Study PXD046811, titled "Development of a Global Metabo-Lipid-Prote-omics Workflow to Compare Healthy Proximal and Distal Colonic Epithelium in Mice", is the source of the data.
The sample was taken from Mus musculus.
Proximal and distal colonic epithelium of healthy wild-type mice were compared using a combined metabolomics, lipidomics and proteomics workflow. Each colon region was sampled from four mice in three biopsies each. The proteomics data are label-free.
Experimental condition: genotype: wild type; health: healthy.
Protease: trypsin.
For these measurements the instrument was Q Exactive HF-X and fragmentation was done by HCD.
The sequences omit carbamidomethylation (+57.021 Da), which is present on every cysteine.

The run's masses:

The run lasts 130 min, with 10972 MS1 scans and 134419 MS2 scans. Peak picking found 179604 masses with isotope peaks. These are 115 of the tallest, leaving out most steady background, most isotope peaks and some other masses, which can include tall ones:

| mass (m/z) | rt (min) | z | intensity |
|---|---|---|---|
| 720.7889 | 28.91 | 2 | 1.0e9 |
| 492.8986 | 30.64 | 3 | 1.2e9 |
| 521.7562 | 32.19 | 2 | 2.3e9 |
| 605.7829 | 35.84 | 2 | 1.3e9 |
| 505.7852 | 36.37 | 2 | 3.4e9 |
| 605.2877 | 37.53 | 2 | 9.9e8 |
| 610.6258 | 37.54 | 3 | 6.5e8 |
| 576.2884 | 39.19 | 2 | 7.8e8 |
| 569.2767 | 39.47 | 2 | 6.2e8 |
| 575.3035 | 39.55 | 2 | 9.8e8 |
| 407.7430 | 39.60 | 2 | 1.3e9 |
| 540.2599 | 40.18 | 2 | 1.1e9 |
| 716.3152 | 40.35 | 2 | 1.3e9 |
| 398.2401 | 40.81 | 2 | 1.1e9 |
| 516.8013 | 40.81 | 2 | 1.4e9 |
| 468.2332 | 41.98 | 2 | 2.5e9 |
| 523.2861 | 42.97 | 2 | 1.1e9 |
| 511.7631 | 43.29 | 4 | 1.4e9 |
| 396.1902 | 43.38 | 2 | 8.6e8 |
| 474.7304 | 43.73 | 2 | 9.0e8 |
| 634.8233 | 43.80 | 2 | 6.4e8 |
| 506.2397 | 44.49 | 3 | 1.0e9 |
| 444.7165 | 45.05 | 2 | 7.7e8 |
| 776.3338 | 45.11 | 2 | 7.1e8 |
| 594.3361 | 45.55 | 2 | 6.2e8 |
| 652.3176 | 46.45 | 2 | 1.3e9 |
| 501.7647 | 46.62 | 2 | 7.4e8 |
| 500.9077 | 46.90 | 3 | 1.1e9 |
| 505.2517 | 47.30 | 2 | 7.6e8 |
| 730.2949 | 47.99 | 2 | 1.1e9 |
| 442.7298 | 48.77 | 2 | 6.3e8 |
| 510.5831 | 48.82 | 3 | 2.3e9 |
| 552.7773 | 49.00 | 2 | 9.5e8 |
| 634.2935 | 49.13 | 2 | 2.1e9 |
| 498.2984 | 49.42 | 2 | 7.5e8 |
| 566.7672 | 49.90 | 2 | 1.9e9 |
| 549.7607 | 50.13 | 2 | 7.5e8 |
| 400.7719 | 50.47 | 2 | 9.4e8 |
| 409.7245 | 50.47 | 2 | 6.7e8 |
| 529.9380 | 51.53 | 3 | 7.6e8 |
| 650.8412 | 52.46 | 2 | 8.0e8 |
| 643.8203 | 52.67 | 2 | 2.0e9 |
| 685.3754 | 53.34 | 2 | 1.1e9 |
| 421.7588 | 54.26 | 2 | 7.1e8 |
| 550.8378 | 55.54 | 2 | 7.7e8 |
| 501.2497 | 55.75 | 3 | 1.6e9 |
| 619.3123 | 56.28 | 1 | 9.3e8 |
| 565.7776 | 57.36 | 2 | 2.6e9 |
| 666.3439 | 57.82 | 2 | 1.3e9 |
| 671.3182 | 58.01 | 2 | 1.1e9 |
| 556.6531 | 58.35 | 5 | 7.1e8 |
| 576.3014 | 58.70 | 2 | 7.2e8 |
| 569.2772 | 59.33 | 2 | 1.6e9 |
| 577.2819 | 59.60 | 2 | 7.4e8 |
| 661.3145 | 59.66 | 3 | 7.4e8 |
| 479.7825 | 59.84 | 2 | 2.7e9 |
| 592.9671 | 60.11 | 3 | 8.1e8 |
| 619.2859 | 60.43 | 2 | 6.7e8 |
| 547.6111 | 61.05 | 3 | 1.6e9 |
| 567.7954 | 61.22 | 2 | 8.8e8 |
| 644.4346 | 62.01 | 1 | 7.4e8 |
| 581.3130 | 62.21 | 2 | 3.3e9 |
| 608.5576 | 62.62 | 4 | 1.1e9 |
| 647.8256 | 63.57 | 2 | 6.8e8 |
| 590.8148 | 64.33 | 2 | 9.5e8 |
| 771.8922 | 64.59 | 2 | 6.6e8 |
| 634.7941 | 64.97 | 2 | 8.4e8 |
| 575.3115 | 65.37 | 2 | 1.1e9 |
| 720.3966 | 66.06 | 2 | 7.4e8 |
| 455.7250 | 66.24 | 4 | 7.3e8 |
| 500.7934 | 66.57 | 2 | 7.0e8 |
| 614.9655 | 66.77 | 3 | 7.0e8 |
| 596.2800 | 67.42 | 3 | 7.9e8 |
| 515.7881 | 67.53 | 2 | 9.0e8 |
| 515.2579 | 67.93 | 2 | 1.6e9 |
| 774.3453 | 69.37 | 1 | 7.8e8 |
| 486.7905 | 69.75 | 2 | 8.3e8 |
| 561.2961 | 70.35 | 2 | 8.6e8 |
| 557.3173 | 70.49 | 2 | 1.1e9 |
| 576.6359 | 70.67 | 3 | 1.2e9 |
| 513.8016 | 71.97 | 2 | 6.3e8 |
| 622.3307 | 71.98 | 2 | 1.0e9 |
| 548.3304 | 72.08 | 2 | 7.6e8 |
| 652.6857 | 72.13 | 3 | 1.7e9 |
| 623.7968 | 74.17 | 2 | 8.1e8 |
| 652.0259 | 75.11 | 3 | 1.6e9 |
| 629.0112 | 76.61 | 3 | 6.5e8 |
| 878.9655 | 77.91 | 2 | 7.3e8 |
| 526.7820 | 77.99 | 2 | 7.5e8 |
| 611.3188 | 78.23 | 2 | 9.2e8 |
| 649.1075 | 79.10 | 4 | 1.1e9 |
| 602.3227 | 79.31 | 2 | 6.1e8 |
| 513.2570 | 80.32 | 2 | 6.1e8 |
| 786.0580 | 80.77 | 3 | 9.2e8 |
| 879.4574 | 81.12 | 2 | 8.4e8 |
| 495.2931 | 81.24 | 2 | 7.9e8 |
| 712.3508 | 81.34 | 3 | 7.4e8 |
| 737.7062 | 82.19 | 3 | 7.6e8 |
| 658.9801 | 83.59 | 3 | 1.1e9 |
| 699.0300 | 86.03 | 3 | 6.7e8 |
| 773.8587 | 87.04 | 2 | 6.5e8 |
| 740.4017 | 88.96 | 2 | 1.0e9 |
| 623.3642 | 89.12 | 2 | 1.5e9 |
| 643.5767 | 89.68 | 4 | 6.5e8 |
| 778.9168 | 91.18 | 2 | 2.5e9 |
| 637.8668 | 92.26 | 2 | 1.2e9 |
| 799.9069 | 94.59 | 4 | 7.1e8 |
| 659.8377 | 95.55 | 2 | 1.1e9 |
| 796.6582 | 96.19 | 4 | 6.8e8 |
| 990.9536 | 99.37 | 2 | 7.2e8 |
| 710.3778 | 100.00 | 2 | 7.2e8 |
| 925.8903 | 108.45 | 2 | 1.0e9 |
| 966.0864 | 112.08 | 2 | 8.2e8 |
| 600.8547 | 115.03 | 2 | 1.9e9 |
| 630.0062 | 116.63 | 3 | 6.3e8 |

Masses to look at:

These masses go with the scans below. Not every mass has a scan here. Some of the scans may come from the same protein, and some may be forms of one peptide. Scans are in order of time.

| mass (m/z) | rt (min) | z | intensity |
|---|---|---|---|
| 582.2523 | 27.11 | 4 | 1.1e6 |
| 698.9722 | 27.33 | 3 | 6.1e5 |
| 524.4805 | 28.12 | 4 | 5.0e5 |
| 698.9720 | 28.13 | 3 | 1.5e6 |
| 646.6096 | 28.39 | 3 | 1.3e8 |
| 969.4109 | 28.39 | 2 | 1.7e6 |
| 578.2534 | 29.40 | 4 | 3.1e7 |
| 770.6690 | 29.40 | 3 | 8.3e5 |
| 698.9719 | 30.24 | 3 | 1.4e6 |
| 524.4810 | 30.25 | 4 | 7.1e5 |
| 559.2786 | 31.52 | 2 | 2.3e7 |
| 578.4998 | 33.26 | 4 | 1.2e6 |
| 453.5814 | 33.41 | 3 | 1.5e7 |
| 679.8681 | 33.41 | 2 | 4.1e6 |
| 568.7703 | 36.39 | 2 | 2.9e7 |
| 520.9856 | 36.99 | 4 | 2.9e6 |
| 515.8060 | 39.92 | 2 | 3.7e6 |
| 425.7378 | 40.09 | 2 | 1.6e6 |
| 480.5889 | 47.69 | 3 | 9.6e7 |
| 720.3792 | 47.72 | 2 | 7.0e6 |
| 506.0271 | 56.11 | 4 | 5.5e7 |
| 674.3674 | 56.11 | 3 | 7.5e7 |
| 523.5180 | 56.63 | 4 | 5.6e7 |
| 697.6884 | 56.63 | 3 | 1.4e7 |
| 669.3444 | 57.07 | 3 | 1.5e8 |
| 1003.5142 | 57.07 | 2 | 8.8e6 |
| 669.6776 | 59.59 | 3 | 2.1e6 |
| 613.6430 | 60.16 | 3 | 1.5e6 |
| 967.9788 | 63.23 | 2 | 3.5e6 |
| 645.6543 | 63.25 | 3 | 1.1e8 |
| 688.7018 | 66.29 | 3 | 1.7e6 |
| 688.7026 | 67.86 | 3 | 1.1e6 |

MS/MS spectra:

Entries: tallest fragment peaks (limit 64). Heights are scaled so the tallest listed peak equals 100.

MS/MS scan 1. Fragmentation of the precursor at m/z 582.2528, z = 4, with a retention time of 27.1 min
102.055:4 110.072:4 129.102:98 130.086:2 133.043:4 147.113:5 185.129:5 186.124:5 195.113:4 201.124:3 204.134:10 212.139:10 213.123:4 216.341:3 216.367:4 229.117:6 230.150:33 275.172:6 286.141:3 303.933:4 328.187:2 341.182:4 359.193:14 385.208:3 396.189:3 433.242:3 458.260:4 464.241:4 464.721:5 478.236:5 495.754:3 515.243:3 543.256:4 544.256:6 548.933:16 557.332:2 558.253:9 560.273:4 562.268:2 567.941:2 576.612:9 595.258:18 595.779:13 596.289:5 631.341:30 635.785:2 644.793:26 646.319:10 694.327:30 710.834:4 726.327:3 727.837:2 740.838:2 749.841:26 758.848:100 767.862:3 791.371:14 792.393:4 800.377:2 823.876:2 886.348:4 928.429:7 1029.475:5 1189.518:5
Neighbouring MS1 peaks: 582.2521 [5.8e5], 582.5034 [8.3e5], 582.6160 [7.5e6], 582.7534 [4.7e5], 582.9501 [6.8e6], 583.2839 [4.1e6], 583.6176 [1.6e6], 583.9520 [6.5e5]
Peptide call: M[Oxidation]QNDSAENETAEGEEKRESR
Chance of being right: 0.90
Source protein: Caldesmon 1 (Cald1, E9QA15)
Marked peaks: 102.055 -> E immonium; 495.754 -> y8^2; 560.273 -> y9^2; 646.319 -> y11^2; 710.834 -> y12^2; 767.862 -> y13^2; 823.876 -> y14-NH3^2

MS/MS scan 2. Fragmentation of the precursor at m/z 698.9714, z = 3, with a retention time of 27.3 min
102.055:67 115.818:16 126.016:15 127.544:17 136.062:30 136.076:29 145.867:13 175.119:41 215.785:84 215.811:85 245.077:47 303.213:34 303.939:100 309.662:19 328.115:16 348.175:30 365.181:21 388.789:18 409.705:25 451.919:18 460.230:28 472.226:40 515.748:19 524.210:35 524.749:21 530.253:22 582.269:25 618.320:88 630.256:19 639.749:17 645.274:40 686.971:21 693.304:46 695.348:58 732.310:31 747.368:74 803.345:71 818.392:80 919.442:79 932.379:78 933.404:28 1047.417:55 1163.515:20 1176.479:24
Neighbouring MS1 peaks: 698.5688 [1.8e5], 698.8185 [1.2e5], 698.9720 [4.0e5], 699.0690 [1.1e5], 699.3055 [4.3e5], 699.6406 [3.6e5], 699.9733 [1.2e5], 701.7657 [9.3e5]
Peptide call: RMQNDSAEN[Deamidated]ETAEGEEKR
Chance of being right: 0.99
Source protein: Caldesmon 1 (Cald1, E9QA15)
Marked peaks: 102.055 -> E immonium; 136.062 -> b2-NH3^2; 175.119 -> y1; 245.077 -> EN[Deamidated] internal; 303.213 -> y2; 309.662 -> y5^2; 365.181 -> y6-H2O^2; 409.705 -> y7^2; 460.230 -> y8^2; 515.748 -> y9-H2O^2; 524.210 -> b9^2; 524.749 -> y9^2; 530.253 -> b4; 582.269 -> y10^2; 618.320 -> y5; 630.256 -> b11-H2O^2; 645.274 -> b5; 693.304 -> precursor-NH3^3; 732.310 -> b6; 747.368 -> y6; 803.345 -> b7; 818.392 -> y7; 919.442 -> y8; 932.379 -> b8; 1047.417 -> b9; 1163.515 -> y10; 1176.479 -> b10

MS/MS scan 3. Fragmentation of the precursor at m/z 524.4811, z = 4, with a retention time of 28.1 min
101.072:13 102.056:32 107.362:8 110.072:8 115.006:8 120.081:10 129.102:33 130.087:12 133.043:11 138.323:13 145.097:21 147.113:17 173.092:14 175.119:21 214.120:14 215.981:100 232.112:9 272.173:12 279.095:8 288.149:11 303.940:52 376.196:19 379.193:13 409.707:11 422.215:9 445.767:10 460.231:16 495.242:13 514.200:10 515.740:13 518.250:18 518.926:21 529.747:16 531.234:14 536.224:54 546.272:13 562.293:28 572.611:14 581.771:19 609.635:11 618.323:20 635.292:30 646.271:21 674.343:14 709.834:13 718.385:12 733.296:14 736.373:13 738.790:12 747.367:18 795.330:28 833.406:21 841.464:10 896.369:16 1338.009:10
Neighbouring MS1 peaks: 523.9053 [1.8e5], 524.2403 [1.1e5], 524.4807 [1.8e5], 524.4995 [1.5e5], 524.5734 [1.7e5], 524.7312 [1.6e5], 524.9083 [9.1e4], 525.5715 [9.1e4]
Same neutral mass as scan 2, in a different charge state. A modification may sit on another residue here, which would move the fragments between the two sites. Recurring here: scan 2's y1, y5, y6, y7^2 and y8^2.
Peptide call: RMQN[Deamidated]DSAENETAEGEEKR
Chance of being right: 0.90
Next best: RMQ[Deamidated]NDSAENETAEGEEKR (0.10)
Same sequence; the site is what is uncertain.
Source protein: Caldesmon 1 (Cald1, E9QA15)
Marked peaks for the leading candidate: 101.072 -> Q immonium; 102.056 -> E immonium; 175.119 -> y1; 288.149 -> b2; 409.707 -> y7^2; 460.231 -> y8^2; 515.740 -> y9-H2O^2; 531.234 -> b4; 581.771 -> y10^2; 618.323 -> y5; 646.271 -> b5; 733.296 -> b6; 747.367 -> y6

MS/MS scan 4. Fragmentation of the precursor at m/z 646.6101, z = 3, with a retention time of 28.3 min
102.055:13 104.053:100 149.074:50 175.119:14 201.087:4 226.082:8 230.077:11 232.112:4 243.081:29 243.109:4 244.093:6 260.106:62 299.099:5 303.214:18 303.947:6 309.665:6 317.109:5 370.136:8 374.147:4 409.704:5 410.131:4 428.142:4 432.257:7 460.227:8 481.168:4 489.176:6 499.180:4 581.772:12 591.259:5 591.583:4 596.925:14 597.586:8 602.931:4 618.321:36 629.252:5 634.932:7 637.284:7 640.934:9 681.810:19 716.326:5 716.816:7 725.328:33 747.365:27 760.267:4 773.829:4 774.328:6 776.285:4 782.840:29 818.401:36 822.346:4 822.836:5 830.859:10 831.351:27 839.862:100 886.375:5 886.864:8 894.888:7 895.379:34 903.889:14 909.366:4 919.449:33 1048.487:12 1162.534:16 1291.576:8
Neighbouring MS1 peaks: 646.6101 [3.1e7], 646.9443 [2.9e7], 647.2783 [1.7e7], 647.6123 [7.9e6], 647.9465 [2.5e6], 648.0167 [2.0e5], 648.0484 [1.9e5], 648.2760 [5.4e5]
Relative to scan 2, the neutral mass is about 157.08 Da lighter. Recurring here: that scan's y2, y5, y5^2, y6, y7, y7^2, y8 and y8^2.
Peptide call: MQNDSAENETAEGEEKR
Chance of being right: 0.99
Source protein: Caldesmon 1 (Cald1, E9QA15)
Marked peaks: 102.055 -> E immonium; 104.053 -> M immonium; 175.119 -> y1; 201.087 -> AE internal; 226.082 -> EN-H2O internal; 230.077 -> ND internal; 232.112 -> a2; 243.081 -> b2-NH3; 243.109 -> QN internal; 244.093 -> EN internal; 260.106 -> b2; 299.099 -> NDS-H2O internal; 303.214 -> y2; 309.665 -> y5^2; 317.109 -> NDS internal; 374.147 -> b3; 409.704 -> y7^2; 432.257 -> y3; 460.227 -> y8^2; 489.176 -> b4; 581.772 -> y10^2; 602.931 -> y16^3; 618.321 -> y5; 637.284 -> y11-H2O^2; 640.934 -> precursor-NH3^3; 681.810 -> y12^2; 716.326 -> y13-H2O^2; 716.816 -> y13-NH3^2; 725.328 -> y13^2; 747.365 -> y6; 773.829 -> y14-H2O^2; 774.328 -> y14-NH3^2; 776.285 -> b7; 782.840 -> y14^2; 818.401 -> y7; 830.859 -> y15-H2O^2; 831.351 -> y15-NH3^2; 839.862 -> y15^2; 894.888 -> y16-H2O^2; 895.379 -> y16-NH3^2; 903.889 -> y16^2; 919.449 -> y8; 1048.487 -> y9; 1162.534 -> y10; 1291.576 -> y11

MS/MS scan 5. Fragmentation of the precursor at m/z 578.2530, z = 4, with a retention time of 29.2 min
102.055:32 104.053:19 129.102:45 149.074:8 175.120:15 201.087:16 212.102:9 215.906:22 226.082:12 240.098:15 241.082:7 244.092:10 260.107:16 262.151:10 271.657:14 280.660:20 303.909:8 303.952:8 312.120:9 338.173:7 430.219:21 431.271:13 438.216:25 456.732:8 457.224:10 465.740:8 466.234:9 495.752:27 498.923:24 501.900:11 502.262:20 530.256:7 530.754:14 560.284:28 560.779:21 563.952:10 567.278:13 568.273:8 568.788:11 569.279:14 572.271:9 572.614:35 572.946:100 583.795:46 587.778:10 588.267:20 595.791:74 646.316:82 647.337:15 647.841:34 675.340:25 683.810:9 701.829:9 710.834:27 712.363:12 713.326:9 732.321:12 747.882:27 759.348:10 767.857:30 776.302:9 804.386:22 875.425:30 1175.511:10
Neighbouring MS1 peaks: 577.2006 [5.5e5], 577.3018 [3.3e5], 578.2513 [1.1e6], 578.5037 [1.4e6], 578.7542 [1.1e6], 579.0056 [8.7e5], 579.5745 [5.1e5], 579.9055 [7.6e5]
Compared with scan 1, this peptide measures about 16.00 Da lighter. Shared peaks include that scan's y8^2, y11^2, y12^2 and y13^2.
Peptide call: MQNDSAENETAEGEEKRESR
Chance of being right: 0.90
Source protein: Caldesmon 1 (Cald1, E9QA15)
Marked peaks: 102.055 -> E immonium; 104.053 -> M immonium; 175.120 -> y1; 260.107 -> b2; 262.151 -> y2; 495.752 -> y8^2; 595.791 -> y10^2; 646.316 -> y11^2; 701.829 -> y12-H2O^2; 710.834 -> y12^2; 759.348 -> y13-NH3^2; 767.857 -> y13^2

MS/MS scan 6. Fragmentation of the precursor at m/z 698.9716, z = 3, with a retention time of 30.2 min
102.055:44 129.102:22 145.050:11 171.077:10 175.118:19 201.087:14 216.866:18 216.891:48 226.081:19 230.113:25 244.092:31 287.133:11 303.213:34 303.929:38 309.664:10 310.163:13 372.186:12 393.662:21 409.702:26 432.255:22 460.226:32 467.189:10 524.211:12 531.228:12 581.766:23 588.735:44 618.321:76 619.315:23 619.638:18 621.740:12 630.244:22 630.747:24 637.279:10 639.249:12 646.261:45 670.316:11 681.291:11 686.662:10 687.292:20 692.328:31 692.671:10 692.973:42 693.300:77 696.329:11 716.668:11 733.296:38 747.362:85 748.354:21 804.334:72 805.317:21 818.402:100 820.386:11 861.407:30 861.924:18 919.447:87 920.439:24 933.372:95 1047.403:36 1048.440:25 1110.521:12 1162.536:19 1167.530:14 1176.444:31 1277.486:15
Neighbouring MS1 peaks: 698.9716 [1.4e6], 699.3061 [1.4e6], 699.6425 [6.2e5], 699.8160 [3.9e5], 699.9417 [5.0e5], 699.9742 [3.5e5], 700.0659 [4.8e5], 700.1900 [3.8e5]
Same precursor as scan 2, but 3 min later. A modification may sit on another residue here, which would move the fragments between the two sites. Recurring here: scan 2's y2, y5, y5^2, y6, y7, y7^2, y8 and y8^2.
Peptide call: RMQN[Deamidated]DSAENETAEGEEKR
Chance of being right: 0.85
Next best: RMQ[Deamidated]NDSAENETAEGEEKR (0.15)
Same sequence; the site is what is uncertain.
Source protein: Caldesmon 1 (Cald1, E9QA15)
Marked peaks for the leading candidate: 102.055 -> E immonium; 175.118 -> y1; 201.087 -> AE internal; 244.092 -> QN[Deamidated] internal; 303.213 -> y2; 309.664 -> y5^2; 393.662 -> b7-H2O^2; 409.702 -> y7^2; 432.255 -> y3; 460.226 -> y8^2; 467.189 -> b8^2; 524.211 -> b9^2; 531.228 -> b4; 581.766 -> y10^2; 588.735 -> b10^2; 618.321 -> y5; 630.244 -> b11-H2O^2; 630.747 -> b11-NH3^2; 637.279 -> y11-H2O^2; 639.249 -> b11^2; 646.261 -> b5; 692.973 -> precursor-H2O^3; 693.300 -> precursor-NH3^3; 733.296 -> b6; 747.362 -> y6; 804.334 -> b7; 818.402 -> y7; 919.447 -> y8; 933.372 -> b8; 1047.403 -> b9; 1162.536 -> y10; 1176.444 -> b10; 1277.486 -> b11

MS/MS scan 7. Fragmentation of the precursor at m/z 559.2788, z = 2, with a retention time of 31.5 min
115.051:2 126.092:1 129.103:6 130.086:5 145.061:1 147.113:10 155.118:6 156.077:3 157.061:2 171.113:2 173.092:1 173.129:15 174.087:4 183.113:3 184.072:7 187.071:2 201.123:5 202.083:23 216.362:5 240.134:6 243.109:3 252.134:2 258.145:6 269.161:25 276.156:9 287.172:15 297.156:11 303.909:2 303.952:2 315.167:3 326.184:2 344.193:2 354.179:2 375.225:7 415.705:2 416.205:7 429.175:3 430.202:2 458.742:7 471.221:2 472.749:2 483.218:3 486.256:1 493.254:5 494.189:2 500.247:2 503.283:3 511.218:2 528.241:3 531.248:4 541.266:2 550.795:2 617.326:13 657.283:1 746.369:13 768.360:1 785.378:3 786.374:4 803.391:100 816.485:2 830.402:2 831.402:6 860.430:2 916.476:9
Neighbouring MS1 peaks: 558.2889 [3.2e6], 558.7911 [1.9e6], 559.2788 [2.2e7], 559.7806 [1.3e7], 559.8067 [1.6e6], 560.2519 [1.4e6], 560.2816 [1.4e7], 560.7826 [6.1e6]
Peptide call: GGSLGENQVEK
Chance of being right: 0.99
Source protein: Caldesmon 1 (Cald1, E9QA15)
Marked peaks: 115.051 -> b2; 129.103 -> y1-H2O; 130.086 -> y1-NH3; 145.061 -> GS internal; 147.113 -> y1; 171.113 -> LG internal; 173.129 -> SL-CO internal; 174.087 -> a3; 183.113 -> SL-H2O internal; 184.072 -> b3-H2O; 187.071 -> GE internal; 201.123 -> SL internal; 202.083 -> b3; 243.109 -> NQ internal; 258.145 -> y2-H2O; 276.156 -> y2; 287.172 -> a4; 297.156 -> b4-H2O; 315.167 -> b4; 354.179 -> b5-H2O; 375.225 -> y3; 429.175 -> GENQ internal; 458.742 -> y8^2; 471.221 -> ENQV internal; 483.218 -> b6-H2O; 486.256 -> y4-NH3; 493.254 -> y9-H2O^2; 503.283 -> y4; 617.326 -> y5; 746.369 -> y6; 785.378 -> y7-H2O; 803.391 -> y7; 916.476 -> y8

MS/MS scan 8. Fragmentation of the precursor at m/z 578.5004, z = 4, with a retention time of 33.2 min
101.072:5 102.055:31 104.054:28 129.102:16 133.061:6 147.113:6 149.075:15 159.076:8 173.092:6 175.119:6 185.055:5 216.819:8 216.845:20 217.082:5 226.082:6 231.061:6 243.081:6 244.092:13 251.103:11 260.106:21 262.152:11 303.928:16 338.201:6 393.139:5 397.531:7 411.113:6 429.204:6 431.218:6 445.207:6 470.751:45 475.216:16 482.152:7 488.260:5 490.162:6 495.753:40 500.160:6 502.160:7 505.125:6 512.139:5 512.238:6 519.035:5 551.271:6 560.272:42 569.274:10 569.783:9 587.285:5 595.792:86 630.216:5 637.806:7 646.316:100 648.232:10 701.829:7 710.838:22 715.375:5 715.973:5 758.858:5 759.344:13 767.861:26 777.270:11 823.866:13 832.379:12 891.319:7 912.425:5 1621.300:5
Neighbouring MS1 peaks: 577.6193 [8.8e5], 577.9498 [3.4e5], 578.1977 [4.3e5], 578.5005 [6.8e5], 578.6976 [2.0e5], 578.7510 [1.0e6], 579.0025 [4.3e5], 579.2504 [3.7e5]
Against scan 5, this peptide measures about 0.99 Da heavier. The peaks in common include that scan's b2, y1, y2, y8^2, y10^2, y11^2, y12^2 and y13^2.
Peptide call: MQN[Deamidated]DSAENETAEGEEKRESR
Chance of being right: 0.95
Source protein: Caldesmon 1 (Cald1, E9QA15)
Marked peaks: 101.072 -> Q immonium; 102.055 -> E immonium; 104.054 -> M immonium; 159.076 -> SA internal; 173.092 -> TA internal; 175.119 -> y1; 217.082 -> ES internal; 231.061 -> N[Deamidated]D internal; 243.081 -> b2-NH3; 244.092 -> QN[Deamidated] internal; 260.106 -> b2; 262.152 -> y2; 338.201 -> y5^2; 397.531 -> y10^3; 431.218 -> y11^3; 490.162 -> b4; 495.753 -> y8^2; 512.238 -> y13^3; 551.271 -> y9-H2O^2; 560.272 -> y9^2; 587.285 -> y10-NH3^2; 595.792 -> y10^2; 630.216 -> b6-H2O; 637.806 -> y11-NH3^2; 646.316 -> y11^2; 648.232 -> b6; 701.829 -> y12-H2O^2; 710.838 -> y12^2; 758.858 -> y13-H2O^2; 759.344 -> y13-NH3^2; 767.861 -> y13^2; 777.270 -> b7; 823.866 -> y14-NH3^2; 832.379 -> y14^2; 891.319 -> b8

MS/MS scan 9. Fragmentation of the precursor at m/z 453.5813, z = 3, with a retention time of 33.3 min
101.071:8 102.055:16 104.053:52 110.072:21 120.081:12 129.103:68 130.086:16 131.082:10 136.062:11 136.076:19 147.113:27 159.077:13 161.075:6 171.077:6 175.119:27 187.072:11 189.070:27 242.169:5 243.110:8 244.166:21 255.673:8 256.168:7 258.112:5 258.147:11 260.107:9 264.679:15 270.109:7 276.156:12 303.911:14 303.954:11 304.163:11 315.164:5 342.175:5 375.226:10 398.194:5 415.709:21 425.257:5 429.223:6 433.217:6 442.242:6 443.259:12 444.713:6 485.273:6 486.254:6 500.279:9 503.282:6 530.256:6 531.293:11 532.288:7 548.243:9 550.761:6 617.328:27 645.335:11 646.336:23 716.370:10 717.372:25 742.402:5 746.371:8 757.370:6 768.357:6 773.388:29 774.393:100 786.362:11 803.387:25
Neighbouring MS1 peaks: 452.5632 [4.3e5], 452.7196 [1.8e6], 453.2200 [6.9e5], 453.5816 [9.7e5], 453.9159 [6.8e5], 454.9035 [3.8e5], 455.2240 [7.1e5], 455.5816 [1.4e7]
Compared with scan 7, this peptide measures about 241.18 Da heavier. The peaks in common include that scan's y1, y2, y3, y4, y5, y6 and y7. Moved by the same mass: that scan's b3 to 443.259 (b5 here).
Peptide call: LKGGSLGENQVEK
Chance of being right: 0.99
Source protein: Caldesmon 1 (Cald1, E9QA15)
Marked peaks: 101.071 -> Q immonium; 102.055 -> E immonium; 129.103 -> y1-H2O; 130.086 -> y1-NH3; 147.113 -> y1; 258.147 -> y2-H2O; 276.156 -> y2; 315.164 -> GGSL internal; 342.175 -> NQV internal; 375.226 -> y3; 425.257 -> b5-H2O; 443.259 -> b5; 485.273 -> y4-H2O; 486.254 -> y4-NH3; 503.282 -> y4; 550.761 -> y11-NH3^2; 617.328 -> y5; 742.402 -> b8; 746.371 -> y6; 786.362 -> y7-NH3; 803.387 -> y7

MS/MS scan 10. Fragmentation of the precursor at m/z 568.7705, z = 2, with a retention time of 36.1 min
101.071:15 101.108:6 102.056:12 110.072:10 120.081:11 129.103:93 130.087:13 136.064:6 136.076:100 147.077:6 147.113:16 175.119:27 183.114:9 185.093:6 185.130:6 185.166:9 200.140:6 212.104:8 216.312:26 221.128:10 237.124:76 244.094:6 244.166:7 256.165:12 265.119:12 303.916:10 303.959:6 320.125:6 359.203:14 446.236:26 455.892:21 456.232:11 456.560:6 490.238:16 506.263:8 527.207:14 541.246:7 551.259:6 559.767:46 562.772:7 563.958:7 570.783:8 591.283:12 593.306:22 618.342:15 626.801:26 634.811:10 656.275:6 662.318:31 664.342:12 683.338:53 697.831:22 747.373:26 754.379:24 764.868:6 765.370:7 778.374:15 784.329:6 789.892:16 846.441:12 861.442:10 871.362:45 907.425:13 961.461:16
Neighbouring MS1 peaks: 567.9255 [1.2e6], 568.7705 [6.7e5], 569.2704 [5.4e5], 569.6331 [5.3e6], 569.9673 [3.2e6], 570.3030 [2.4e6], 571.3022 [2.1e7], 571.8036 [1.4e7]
Peptide call: QTENAFSPSR
Chance of being right: 0.99
Source protein: a variant or close relative of Caldesmon 1 (Cald1, E9QA15)
Marked peaks: 101.071 -> a1; 102.056 -> E immonium; 120.081 -> F immonium; 175.119 -> y1; 212.104 -> b2-H2O; 359.203 -> y3; 446.236 -> y4; 527.207 -> b5-NH3; 559.767 -> precursor-H2O^2; 593.306 -> y5; 664.342 -> y6; 907.425 -> y8
Further peaks fit a co-eluting peptide: KALAAAGYDVEKNNSR, charge 3, m/z 569.63; its peaks: 200.140 -> b2; 490.238 -> y4; 747.373 -> y6; 846.441 -> y7; 861.442 -> b9

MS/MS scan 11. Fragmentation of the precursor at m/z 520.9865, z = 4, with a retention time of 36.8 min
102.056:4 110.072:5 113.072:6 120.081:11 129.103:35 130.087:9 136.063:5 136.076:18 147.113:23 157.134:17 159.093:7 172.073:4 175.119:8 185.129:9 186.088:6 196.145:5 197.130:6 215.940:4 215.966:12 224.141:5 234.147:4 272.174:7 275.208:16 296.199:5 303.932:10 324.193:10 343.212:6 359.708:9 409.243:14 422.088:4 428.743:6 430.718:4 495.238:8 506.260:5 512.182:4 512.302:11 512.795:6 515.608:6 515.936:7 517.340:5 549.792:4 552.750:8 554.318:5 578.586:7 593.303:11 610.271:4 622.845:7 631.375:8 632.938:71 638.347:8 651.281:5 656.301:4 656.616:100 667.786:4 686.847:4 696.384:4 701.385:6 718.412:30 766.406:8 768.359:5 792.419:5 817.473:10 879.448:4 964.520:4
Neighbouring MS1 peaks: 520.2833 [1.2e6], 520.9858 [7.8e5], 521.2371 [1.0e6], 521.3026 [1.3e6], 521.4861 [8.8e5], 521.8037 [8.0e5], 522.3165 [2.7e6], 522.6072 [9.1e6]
Peptide call: IAYQRN[Deamidated]DDDEEEAARER
Chance of being right: 0.75
Next best: IAYQ[Deamidated]RNDDDEEEAARER (0.10); IAYQRNDDDEEEAARER isolated at M+1 (0.10)
Source protein: Caldesmon 1 (Cald1, E9QA15)
Marked peaks for the leading candidate: 102.056 -> E immonium; 136.076 -> Y immonium; 157.134 -> a2; 175.119 -> y1; 185.129 -> b2; 430.718 -> y7^2; 495.238 -> y8^2; 552.750 -> y9^2; 578.586 -> y14^3; 610.271 -> y10^2; 632.938 -> y15^3; 656.616 -> y16^3; 667.786 -> y11^2

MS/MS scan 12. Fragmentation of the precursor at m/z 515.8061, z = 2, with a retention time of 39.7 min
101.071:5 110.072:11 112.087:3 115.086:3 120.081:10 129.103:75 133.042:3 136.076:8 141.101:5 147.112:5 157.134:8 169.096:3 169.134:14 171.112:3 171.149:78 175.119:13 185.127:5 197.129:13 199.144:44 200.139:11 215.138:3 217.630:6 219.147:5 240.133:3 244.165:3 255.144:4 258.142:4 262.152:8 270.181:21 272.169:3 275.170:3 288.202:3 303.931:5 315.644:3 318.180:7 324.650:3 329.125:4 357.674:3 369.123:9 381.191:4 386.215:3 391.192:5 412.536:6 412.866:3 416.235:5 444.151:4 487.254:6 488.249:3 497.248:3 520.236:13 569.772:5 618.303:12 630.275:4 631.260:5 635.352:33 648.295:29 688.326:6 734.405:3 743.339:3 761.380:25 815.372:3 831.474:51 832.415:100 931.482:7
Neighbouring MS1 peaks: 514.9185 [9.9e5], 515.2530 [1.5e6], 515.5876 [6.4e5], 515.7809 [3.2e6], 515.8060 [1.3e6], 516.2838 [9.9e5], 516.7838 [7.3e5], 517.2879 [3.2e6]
Peptide call: AKPVPSYIR
Chance of being right: 0.95
Source protein: Arsenite methyltransferase (As3mt, Q91WU5)
Marked peaks: 112.087 -> R-NH3 immonium; 136.076 -> Y immonium; 175.119 -> y1; 200.139 -> b2; 288.202 -> y2; 318.180 -> y5^2; 416.235 -> y7^2; 635.352 -> y5; 831.474 -> y7
Further peaks fit a co-eluting peptide: VVALQEESR, charge 2, m/z 515.78; its peaks: 199.144 -> b2; 262.152 -> y2; 270.181 -> b3; 391.192 -> y3; 520.236 -> y4; 648.295 -> y5; 761.380 -> y6; 832.415 -> y7; 931.482 -> y8

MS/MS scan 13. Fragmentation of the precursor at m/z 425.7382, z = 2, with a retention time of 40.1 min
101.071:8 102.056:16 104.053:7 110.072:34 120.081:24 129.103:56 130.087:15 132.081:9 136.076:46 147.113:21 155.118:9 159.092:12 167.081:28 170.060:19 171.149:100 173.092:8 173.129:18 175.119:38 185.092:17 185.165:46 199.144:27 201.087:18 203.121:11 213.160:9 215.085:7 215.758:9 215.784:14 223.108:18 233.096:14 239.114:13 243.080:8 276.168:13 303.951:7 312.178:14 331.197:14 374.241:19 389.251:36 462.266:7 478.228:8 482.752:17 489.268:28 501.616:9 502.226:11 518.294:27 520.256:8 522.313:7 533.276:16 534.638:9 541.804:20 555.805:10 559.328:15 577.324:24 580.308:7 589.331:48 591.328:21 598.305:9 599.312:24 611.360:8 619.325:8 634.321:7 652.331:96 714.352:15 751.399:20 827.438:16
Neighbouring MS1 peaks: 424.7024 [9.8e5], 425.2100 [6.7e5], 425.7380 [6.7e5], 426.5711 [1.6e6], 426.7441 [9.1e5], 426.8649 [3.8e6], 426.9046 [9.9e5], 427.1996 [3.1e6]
Peptide call: VVYN[Deamidated]GGIK
Chance of being right: 0.98
Source protein: Arsenite methyltransferase (As3mt, Q91WU5)
Marked peaks: 129.103 -> y1-H2O; 130.087 -> y1-NH3; 136.076 -> Y immonium; 147.113 -> y1; 171.149 -> a2; 199.144 -> b2; 374.241 -> y4; 489.268 -> y5; 652.331 -> y6; 751.399 -> y7

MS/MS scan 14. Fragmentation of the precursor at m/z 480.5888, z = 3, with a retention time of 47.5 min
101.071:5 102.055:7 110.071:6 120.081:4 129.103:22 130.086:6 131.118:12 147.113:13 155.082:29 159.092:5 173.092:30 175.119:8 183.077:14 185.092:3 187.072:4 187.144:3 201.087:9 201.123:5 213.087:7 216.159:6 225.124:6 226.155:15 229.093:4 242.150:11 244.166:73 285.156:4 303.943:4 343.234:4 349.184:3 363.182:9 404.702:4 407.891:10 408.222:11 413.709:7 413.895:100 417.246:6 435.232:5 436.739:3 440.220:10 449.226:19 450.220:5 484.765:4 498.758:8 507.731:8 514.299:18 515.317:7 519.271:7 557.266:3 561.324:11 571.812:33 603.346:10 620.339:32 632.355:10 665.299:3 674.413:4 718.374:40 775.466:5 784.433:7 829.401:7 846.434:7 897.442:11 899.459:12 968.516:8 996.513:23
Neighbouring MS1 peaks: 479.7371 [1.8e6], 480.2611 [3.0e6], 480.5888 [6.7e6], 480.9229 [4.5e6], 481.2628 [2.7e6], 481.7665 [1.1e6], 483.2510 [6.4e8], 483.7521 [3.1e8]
Peptide call: EAPDDRLQTAVPK
Chance of being right: 0.99
Source protein: Caldesmon 1 (Cald1, E9QA15)
Marked peaks: 101.071 -> Q immonium; 102.055 -> a1; 129.103 -> y1-H2O; 130.086 -> y1-NH3; 147.113 -> y1; 173.092 -> a2; 183.077 -> b2-H2O; 201.087 -> b2; 226.155 -> y2-H2O; 244.166 -> y2; 343.234 -> y3; 413.895 -> y11^3; 514.299 -> y9^2; 515.317 -> y5; 571.812 -> y10^2; 620.339 -> y11^2
Further peaks fit a co-eluting peptide: LQDSVLER, charge 2, m/z 480.26; its peaks: 175.119 -> y1; 242.150 -> b2; 417.246 -> y3; 603.346 -> y5; 718.374 -> y6; 846.434 -> y7

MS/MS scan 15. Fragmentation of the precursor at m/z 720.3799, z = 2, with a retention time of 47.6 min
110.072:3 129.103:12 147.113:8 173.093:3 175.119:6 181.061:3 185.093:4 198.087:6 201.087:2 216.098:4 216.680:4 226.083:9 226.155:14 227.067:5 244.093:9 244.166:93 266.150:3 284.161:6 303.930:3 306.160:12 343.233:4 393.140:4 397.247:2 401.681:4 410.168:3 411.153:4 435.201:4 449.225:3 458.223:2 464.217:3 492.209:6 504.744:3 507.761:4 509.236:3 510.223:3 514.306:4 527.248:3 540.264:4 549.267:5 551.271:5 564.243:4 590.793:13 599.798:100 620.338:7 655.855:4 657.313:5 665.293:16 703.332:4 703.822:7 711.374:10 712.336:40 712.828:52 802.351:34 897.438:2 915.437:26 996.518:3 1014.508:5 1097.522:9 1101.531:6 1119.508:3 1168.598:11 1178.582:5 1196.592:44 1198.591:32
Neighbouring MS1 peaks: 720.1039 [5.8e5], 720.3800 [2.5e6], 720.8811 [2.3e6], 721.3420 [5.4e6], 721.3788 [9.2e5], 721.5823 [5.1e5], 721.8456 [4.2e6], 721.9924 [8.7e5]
Same neutral mass as scan 14, at another charge and at about the same time. Shared peaks include that scan's b2, y1, y2, y3 and y11^2.
Peptide call: EAPDDRLQTAVPK
Chance of being right: 0.99
Source protein: Caldesmon 1 (Cald1, E9QA15)
Marked peaks: 129.103 -> y1-H2O; 147.113 -> y1; 173.093 -> a2; 201.087 -> b2; 226.155 -> y2-H2O; 244.166 -> y2; 343.233 -> y3; 397.247 -> y4-NH3; 504.744 -> b9-H2O^2; 540.264 -> b10-H2O^2; 549.267 -> b10^2; 620.338 -> y11^2; 655.855 -> y12^2; 711.374 -> precursor-H2O^2; 1097.522 -> b10; 1168.598 -> a11; 1178.582 -> b11-H2O; 1196.592 -> b11
Further peaks fit a co-eluting peptide: QDPSVLHTEEMR, charge 2, m/z 721.34; its peaks: 175.119 -> y1; 244.093 -> b2; 306.160 -> y2; 435.201 -> y3; 527.248 -> b5; 564.243 -> y4; 665.293 -> y5; 802.351 -> y6; 915.437 -> y7; 1014.508 -> y8; 1101.531 -> y9; 1198.591 -> y10

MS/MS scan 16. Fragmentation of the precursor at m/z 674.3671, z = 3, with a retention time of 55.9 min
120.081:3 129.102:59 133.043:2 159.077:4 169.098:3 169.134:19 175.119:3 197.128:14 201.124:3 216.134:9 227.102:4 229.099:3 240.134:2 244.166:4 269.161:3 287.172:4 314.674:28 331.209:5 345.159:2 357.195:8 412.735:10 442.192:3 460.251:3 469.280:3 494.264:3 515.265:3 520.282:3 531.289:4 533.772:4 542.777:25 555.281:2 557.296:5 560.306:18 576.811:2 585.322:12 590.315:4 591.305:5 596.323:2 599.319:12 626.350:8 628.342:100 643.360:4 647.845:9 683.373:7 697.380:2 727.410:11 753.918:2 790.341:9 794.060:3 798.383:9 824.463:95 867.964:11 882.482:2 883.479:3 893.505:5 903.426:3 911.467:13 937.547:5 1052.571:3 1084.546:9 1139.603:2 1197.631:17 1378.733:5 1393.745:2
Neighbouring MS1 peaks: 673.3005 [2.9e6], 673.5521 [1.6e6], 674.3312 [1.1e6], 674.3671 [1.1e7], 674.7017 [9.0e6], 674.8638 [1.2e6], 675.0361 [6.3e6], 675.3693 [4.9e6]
Peptide call: ASKPMKPAASDLPVPAEGVR
Chance of being right: 0.99
Source protein: Caldesmon 1 (Cald1, E9QA15)
Marked peaks: 159.077 -> b2; 169.098 -> PA internal; 169.134 -> PV-CO internal; 175.119 -> y1; 197.128 -> PV internal; 216.134 -> SK internal; 229.099 -> PM internal; 240.134 -> PAA internal; 269.161 -> b3-H2O; 287.172 -> b3; 314.674 -> y6^2; 331.209 -> y3; 357.195 -> KPM internal; 412.735 -> y8^2; 442.192 -> PAASD internal; 460.251 -> y4; 469.280 -> y9^2; 494.264 -> PVPAE internal; 515.265 -> b5; 531.289 -> y5; 533.772 -> b11-H2O^2; 542.777 -> b11^2; 555.281 -> PAASDL internal; 590.315 -> b12-H2O^2; 596.323 -> PMKPAA internal; 599.319 -> b12^2; 628.342 -> y6; 643.360 -> b6; 647.845 -> b13^2; 697.380 -> b14^2; 727.410 -> y7; 753.918 -> y15^2; 824.463 -> y8; 867.964 -> y17^2; 882.482 -> b9; 937.547 -> y9; 1052.571 -> y10; 1084.546 -> b11; 1139.603 -> y11; 1197.631 -> b12; 1378.733 -> y14; 1393.745 -> b14

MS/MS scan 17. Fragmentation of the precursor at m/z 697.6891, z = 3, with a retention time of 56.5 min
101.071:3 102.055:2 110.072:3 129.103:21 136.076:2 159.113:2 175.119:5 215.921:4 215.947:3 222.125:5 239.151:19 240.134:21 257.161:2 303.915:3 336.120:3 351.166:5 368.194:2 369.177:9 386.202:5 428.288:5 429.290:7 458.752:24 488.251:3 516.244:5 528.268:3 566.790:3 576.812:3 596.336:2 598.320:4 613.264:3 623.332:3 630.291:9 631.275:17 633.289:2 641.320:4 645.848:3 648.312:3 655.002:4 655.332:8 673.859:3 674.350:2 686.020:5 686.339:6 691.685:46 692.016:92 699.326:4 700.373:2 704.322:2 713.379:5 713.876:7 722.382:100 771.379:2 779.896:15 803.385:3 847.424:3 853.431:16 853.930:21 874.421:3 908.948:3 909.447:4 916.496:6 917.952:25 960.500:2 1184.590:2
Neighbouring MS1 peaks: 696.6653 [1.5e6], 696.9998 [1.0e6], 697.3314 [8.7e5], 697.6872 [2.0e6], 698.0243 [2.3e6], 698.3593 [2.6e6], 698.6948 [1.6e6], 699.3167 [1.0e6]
Peptide call: QKEFDPTITDGSLSGPSRR
Chance of being right: 0.99
Source protein: Caldesmon 1 (Cald1, E9QA15)
Marked peaks: 101.071 -> a1; 102.055 -> E immonium; 175.119 -> y1; 239.151 -> b2-H2O; 240.134 -> b2-NH3; 257.161 -> b2; 368.194 -> b3-H2O; 369.177 -> b3-NH3; 386.202 -> b3; 458.752 -> y9^2; 516.244 -> b4-NH3; 528.268 -> PTITD internal; 566.790 -> y11^2; 623.332 -> y12^2; 630.291 -> b5-H2O; 631.275 -> b5-NH3; 655.002 -> y18^3; 655.332 -> y18^3 isotope; 673.859 -> y13^2; 691.685 -> precursor-H2O^3; 692.016 -> precursor-NH3^3; 713.379 -> y14-H2O^2; 713.876 -> y14-NH3^2; 722.382 -> y14^2; 771.379 -> y15-NH3^2; 779.896 -> y15^2; 853.431 -> y16^2; 853.930 -> y16^2 isotope; 908.948 -> y17-H2O^2; 909.447 -> y17-NH3^2; 916.496 -> y9; 917.952 -> y17^2

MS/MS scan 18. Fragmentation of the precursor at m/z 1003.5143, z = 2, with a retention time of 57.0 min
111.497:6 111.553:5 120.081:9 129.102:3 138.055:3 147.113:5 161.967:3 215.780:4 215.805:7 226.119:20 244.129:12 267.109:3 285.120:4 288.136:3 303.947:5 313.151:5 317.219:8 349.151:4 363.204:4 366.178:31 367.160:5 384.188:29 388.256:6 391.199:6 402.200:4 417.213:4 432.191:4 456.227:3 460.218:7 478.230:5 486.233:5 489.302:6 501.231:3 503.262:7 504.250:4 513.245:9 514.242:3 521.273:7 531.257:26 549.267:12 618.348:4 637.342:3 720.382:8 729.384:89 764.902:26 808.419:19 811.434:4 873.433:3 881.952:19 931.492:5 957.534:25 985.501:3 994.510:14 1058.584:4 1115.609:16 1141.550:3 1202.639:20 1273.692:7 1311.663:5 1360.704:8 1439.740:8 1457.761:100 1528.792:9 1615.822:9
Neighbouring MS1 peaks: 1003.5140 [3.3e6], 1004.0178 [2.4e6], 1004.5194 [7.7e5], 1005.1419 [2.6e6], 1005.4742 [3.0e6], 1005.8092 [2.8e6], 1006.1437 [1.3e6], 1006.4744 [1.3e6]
Peptide call: GSVFSAPSASGTPNKETAGLK
Chance of being right: 0.99
Source protein: Caldesmon 1 (Cald1, E9QA15)
Marked peaks: 120.081 -> F immonium; 129.102 -> y1-H2O; 147.113 -> y1; 226.119 -> b3-H2O; 244.129 -> b3; 313.151 -> TPN internal; 317.219 -> y3; 363.204 -> a4; 388.256 -> y4; 391.199 -> b4; 460.218 -> b5-H2O; 478.230 -> b5; 489.302 -> y5; 501.231 -> PSASGT internal; 521.273 -> a6; 531.257 -> b6-H2O; 549.267 -> b6; 618.348 -> y6; 637.342 -> y13^2; 720.382 -> y15-H2O^2; 729.384 -> y15^2; 764.902 -> y16^2; 808.419 -> y17^2; 873.433 -> y18-NH3^2; 881.952 -> y18^2; 931.492 -> y19^2; 957.534 -> y9; 994.510 -> precursor-H2O^2; 1058.584 -> y10; 1115.609 -> y11; 1202.639 -> y12; 1360.704 -> y14; 1439.740 -> y15-H2O; 1457.761 -> y15; 1528.792 -> y16; 1615.822 -> y17

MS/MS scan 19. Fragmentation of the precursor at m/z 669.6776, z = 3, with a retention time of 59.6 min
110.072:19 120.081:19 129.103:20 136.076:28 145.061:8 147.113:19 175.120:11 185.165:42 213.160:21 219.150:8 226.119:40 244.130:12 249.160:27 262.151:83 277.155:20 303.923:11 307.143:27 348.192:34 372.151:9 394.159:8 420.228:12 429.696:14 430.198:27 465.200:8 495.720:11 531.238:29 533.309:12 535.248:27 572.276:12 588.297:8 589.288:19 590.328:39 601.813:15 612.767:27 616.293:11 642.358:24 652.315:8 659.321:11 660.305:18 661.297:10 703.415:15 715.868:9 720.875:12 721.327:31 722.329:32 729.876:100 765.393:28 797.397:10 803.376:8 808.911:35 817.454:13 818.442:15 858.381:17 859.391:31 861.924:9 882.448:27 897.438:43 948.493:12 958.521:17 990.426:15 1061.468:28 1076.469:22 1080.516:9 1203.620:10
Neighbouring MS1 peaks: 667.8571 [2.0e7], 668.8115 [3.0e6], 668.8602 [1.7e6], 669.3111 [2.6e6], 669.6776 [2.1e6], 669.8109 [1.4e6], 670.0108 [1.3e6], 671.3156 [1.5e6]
Against scan 18, this peptide measures about 1.00 Da heavier. The peaks in common include that scan's b3 and y1. Shifted by that mass, divided by the ion's charge: that scan's y9 to 958.521, y12 to 1203.620, y15^2 to 729.876, y16^2 to 765.393, y17^2 to 808.911.
Peptide call: GSVFSAPSASGTPN[Deamidated]KETAGLK
Chance of being right: 0.80
Source protein: Caldesmon 1 (Cald1, E9QA15), if the peptide is right
Marked peaks: 120.081 -> F immonium; 129.103 -> y1-H2O; 145.061 -> b2; 147.113 -> y1; 226.119 -> b3-H2O; 244.130 -> b3; 720.875 -> y15-H2O^2; 729.876 -> y15^2; 765.393 -> y16^2; 808.911 -> y17^2; 882.448 -> y18^2; 958.521 -> y9; 1203.620 -> y12

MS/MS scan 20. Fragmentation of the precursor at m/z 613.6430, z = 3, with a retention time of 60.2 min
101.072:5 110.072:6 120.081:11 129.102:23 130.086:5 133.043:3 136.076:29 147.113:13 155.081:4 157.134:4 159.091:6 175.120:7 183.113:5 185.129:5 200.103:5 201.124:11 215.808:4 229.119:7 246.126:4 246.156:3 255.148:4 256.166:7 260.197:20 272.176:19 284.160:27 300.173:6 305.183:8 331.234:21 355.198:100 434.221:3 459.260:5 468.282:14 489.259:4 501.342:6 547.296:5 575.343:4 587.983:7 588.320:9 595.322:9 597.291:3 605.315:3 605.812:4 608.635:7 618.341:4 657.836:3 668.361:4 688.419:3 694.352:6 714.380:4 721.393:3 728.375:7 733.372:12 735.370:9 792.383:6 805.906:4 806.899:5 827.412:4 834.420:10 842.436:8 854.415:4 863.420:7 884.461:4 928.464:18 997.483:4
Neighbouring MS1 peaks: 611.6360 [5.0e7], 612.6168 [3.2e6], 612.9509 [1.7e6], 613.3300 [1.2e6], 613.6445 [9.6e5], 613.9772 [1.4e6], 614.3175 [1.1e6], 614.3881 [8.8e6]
Peptide call: IDSRLEQYTN[Deamidated]AIEGTK
Chance of being right: 0.99
Source protein: Caldesmon 1 (Cald1, E9QA15)
Marked peaks: 101.072 -> Q immonium; 129.102 -> y1-H2O; 130.086 -> y1-NH3; 136.076 -> Y immonium; 147.113 -> y1; 201.124 -> a2; 229.119 -> b2; 305.183 -> y3; 434.221 -> y4; 618.341 -> y6; 694.352 -> b12-H2O^2; 714.380 -> b6; 733.372 -> y7; 805.906 -> y14^2; 834.420 -> y8; 842.436 -> b7; 854.415 -> y15-H2O^2; 863.420 -> y15^2; 997.483 -> y9

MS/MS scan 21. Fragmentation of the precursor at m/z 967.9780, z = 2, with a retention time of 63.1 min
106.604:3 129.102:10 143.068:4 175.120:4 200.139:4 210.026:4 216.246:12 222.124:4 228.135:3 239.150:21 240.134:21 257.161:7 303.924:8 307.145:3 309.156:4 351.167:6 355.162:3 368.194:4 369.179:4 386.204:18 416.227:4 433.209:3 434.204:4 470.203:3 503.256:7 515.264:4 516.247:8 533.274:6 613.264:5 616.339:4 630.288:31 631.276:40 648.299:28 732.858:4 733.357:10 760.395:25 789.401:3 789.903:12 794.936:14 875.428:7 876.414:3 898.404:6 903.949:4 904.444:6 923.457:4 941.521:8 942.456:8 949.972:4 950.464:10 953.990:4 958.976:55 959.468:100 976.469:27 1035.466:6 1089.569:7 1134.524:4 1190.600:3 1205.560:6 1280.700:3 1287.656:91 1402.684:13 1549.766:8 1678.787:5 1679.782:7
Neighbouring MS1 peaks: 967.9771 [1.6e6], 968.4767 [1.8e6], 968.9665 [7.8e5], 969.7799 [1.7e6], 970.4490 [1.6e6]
Against scan 17, the neutral mass is about 156.10 Da lighter. Recurring here: that scan's b2, b3 and y1. Moved by the same mass: that scan's y9 to 760.395 (y8 here).
Peptide call: QKEFDPTITDGSLSGPSR
Chance of being right: 0.99
Source protein: Caldesmon 1 (Cald1, E9QA15)
Marked peaks: 175.120 -> y1; 239.150 -> b2-H2O; 240.134 -> b2-NH3; 257.161 -> b2; 368.194 -> b3-H2O; 369.179 -> b3-NH3; 386.204 -> b3; 416.227 -> y4; 503.256 -> y5; 515.264 -> b4-H2O; 516.247 -> b4-NH3; 533.274 -> b4; 616.339 -> y6; 630.288 -> b5-H2O; 631.276 -> b5-NH3; 648.299 -> b5; 760.395 -> y8; 875.428 -> y9; 903.949 -> y17^2; 904.444 -> y17^2 isotope; 942.456 -> b8-NH3; 958.976 -> precursor-H2O^2; 976.469 -> y10; 1089.569 -> y11; 1190.600 -> y12; 1287.656 -> y13; 1402.684 -> y14; 1549.766 -> y15; 1678.787 -> y16; 1679.782 -> y16 isotope

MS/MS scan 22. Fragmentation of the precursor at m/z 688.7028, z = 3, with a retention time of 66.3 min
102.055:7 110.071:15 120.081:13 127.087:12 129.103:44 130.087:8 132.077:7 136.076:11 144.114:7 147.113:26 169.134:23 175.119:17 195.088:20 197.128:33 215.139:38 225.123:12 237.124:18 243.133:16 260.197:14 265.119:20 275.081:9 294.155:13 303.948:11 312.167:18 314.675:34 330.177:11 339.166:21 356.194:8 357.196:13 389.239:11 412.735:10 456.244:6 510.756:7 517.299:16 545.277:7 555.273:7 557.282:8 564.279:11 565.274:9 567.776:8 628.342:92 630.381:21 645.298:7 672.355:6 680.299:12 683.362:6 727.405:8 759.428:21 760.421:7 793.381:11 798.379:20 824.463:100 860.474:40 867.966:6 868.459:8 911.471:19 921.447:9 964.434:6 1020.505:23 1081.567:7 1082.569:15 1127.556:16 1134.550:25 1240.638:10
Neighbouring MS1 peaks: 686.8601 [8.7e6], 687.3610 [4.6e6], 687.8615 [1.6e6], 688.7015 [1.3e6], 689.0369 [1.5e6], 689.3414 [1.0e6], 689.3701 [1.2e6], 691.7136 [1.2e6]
Peptide call: ASK[Carbamyl]PMKPAASDLPVPAEGVR
Chance of being right: 0.20
Next best: [Carbamyl]-ASKPMKPAASDLPVPAEGVR (0.15)
Same sequence; the site is what is uncertain.
Source protein: Caldesmon 1 (Cald1, E9QA15), if the peptide is right
Marked peaks for the leading candidate: 102.055 -> E immonium; 175.119 -> y1; 312.167 -> b3-H2O; 314.675 -> y6^2; 330.177 -> b3; 356.194 -> SK[Carbamyl]P internal; 357.196 -> PMK internal; 412.735 -> y8^2; 555.273 -> b11-H2O^2; 564.279 -> b11^2; 628.342 -> y6; 727.405 -> y7; 824.463 -> y8; 867.966 -> y17^2; 1127.556 -> b11; 1240.638 -> b12

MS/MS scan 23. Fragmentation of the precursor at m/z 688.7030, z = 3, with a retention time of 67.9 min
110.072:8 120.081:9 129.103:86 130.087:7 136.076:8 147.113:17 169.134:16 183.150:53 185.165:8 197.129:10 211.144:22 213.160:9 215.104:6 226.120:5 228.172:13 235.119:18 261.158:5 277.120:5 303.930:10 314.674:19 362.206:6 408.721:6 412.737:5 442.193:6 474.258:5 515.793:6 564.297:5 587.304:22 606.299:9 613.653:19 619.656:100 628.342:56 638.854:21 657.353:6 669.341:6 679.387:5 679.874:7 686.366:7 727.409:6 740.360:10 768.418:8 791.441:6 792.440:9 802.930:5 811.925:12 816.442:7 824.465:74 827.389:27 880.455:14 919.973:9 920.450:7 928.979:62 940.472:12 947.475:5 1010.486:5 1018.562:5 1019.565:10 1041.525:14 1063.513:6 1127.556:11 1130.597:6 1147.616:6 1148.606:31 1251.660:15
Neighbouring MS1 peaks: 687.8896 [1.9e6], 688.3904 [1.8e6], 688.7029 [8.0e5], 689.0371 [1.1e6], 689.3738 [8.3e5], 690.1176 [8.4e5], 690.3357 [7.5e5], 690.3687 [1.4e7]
Peptide call: [Carbamyl]-ASKPMKPAASDLPVPAEGVR
Chance of being right: 0.15
Next best: ASKPMK[Carbamyl]PAASDLPVPAEGVR (0.15)
Same sequence; the site is what is uncertain.
Source protein: Caldesmon 1 (Cald1, E9QA15), if the peptide is right
Marked peaks for the leading candidate: 314.674 -> y6^2; 412.737 -> y8^2; 628.342 -> y6; 686.366 -> b6; 727.409 -> y7; 802.930 -> b16^2; 824.465 -> y8; 1127.556 -> b11

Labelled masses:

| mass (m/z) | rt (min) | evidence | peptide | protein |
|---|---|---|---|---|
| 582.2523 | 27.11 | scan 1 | M[Oxidation]QNDSAENETAEGEEKRESR | Cald1 |
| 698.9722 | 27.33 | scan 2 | RMQNDSAEN[Deamidated]ETAEGEEKR | Cald1 |
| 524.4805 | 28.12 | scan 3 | RMQN[Deamidated]DSAENETAEGEEKR (site uncertain) | Cald1 |
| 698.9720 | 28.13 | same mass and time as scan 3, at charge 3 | RMQN[Deamidated]DSAENETAEGEEKR (site uncertain) | Cald1 |
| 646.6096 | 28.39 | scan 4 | MQNDSAENETAEGEEKR | Cald1 |
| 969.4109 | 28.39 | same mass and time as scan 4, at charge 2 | MQNDSAENETAEGEEKR | Cald1 |
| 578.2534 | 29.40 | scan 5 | MQNDSAENETAEGEEKRESR | Cald1 |
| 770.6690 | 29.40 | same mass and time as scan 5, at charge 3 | MQNDSAENETAEGEEKRESR | Cald1 |
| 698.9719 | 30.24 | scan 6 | RMQN[Deamidated]DSAENETAEGEEKR (site uncertain) | Cald1 |
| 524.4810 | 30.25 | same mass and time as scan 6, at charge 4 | RMQN[Deamidated]DSAENETAEGEEKR (site uncertain) | Cald1 |
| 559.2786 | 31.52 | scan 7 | GGSLGENQVEK | Cald1 |
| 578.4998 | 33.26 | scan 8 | MQN[Deamidated]DSAENETAEGEEKRESR | Cald1 |
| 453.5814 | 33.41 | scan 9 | LKGGSLGENQVEK | Cald1 |
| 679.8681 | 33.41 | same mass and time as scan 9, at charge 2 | LKGGSLGENQVEK | Cald1 |
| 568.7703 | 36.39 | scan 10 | QTENAFSPSR | a variant or close relative of Cald1 |
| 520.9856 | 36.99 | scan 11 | IAYQRN[Deamidated]DDDEEEAARER (modification uncertain) | Cald1 |
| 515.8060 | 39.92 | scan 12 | AKPVPSYIR | As3mt |
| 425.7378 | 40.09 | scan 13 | VVYN[Deamidated]GGIK | As3mt |
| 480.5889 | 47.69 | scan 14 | EAPDDRLQTAVPK | Cald1 |
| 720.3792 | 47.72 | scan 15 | EAPDDRLQTAVPK | Cald1 |
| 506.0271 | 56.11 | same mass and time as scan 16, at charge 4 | ASKPMKPAASDLPVPAEGVR | Cald1 |
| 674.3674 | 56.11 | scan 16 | ASKPMKPAASDLPVPAEGVR | Cald1 |
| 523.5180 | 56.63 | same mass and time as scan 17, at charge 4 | QKEFDPTITDGSLSGPSRR | Cald1 |
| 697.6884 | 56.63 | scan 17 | QKEFDPTITDGSLSGPSRR | Cald1 |
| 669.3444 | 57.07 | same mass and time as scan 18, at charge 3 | GSVFSAPSASGTPNKETAGLK | Cald1 |
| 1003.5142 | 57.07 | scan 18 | GSVFSAPSASGTPNKETAGLK | Cald1 |
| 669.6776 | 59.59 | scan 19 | GSVFSAPSASGTPN[Deamidated]KETAGLK (uncertain) | Cald1, if the peptide is right |
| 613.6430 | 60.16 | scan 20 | IDSRLEQYTN[Deamidated]AIEGTK | Cald1 |
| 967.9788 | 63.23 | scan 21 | QKEFDPTITDGSLSGPSR | Cald1 |
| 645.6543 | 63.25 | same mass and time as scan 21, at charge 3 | QKEFDPTITDGSLSGPSR | Cald1 |
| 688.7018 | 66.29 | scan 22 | ASK[Carbamyl]PMKPAASDLPVPAEGVR (only a guess) | Cald1, if the peptide is right |
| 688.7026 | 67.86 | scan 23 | [Carbamyl]-ASKPMKPAASDLPVPAEGVR (only a guess) | Cald1, if the peptide is right |

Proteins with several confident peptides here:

- Scans 1, 2, 3, 4, 5, 6, 7, 8, 9, 10, 11, 14, 15, 16, 17, 18, 20 and 21: 13 peptides of Caldesmon 1 (Cald1, E9QA15) or of its close relatives. Scans 19, 22 and 23 may belong here too.
- Scans 12 and 13: 2 peptides of Arsenite methyltransferase (As3mt, Q91WU5). These scans cover residues 37-45 and 274-281 of its 376 residues.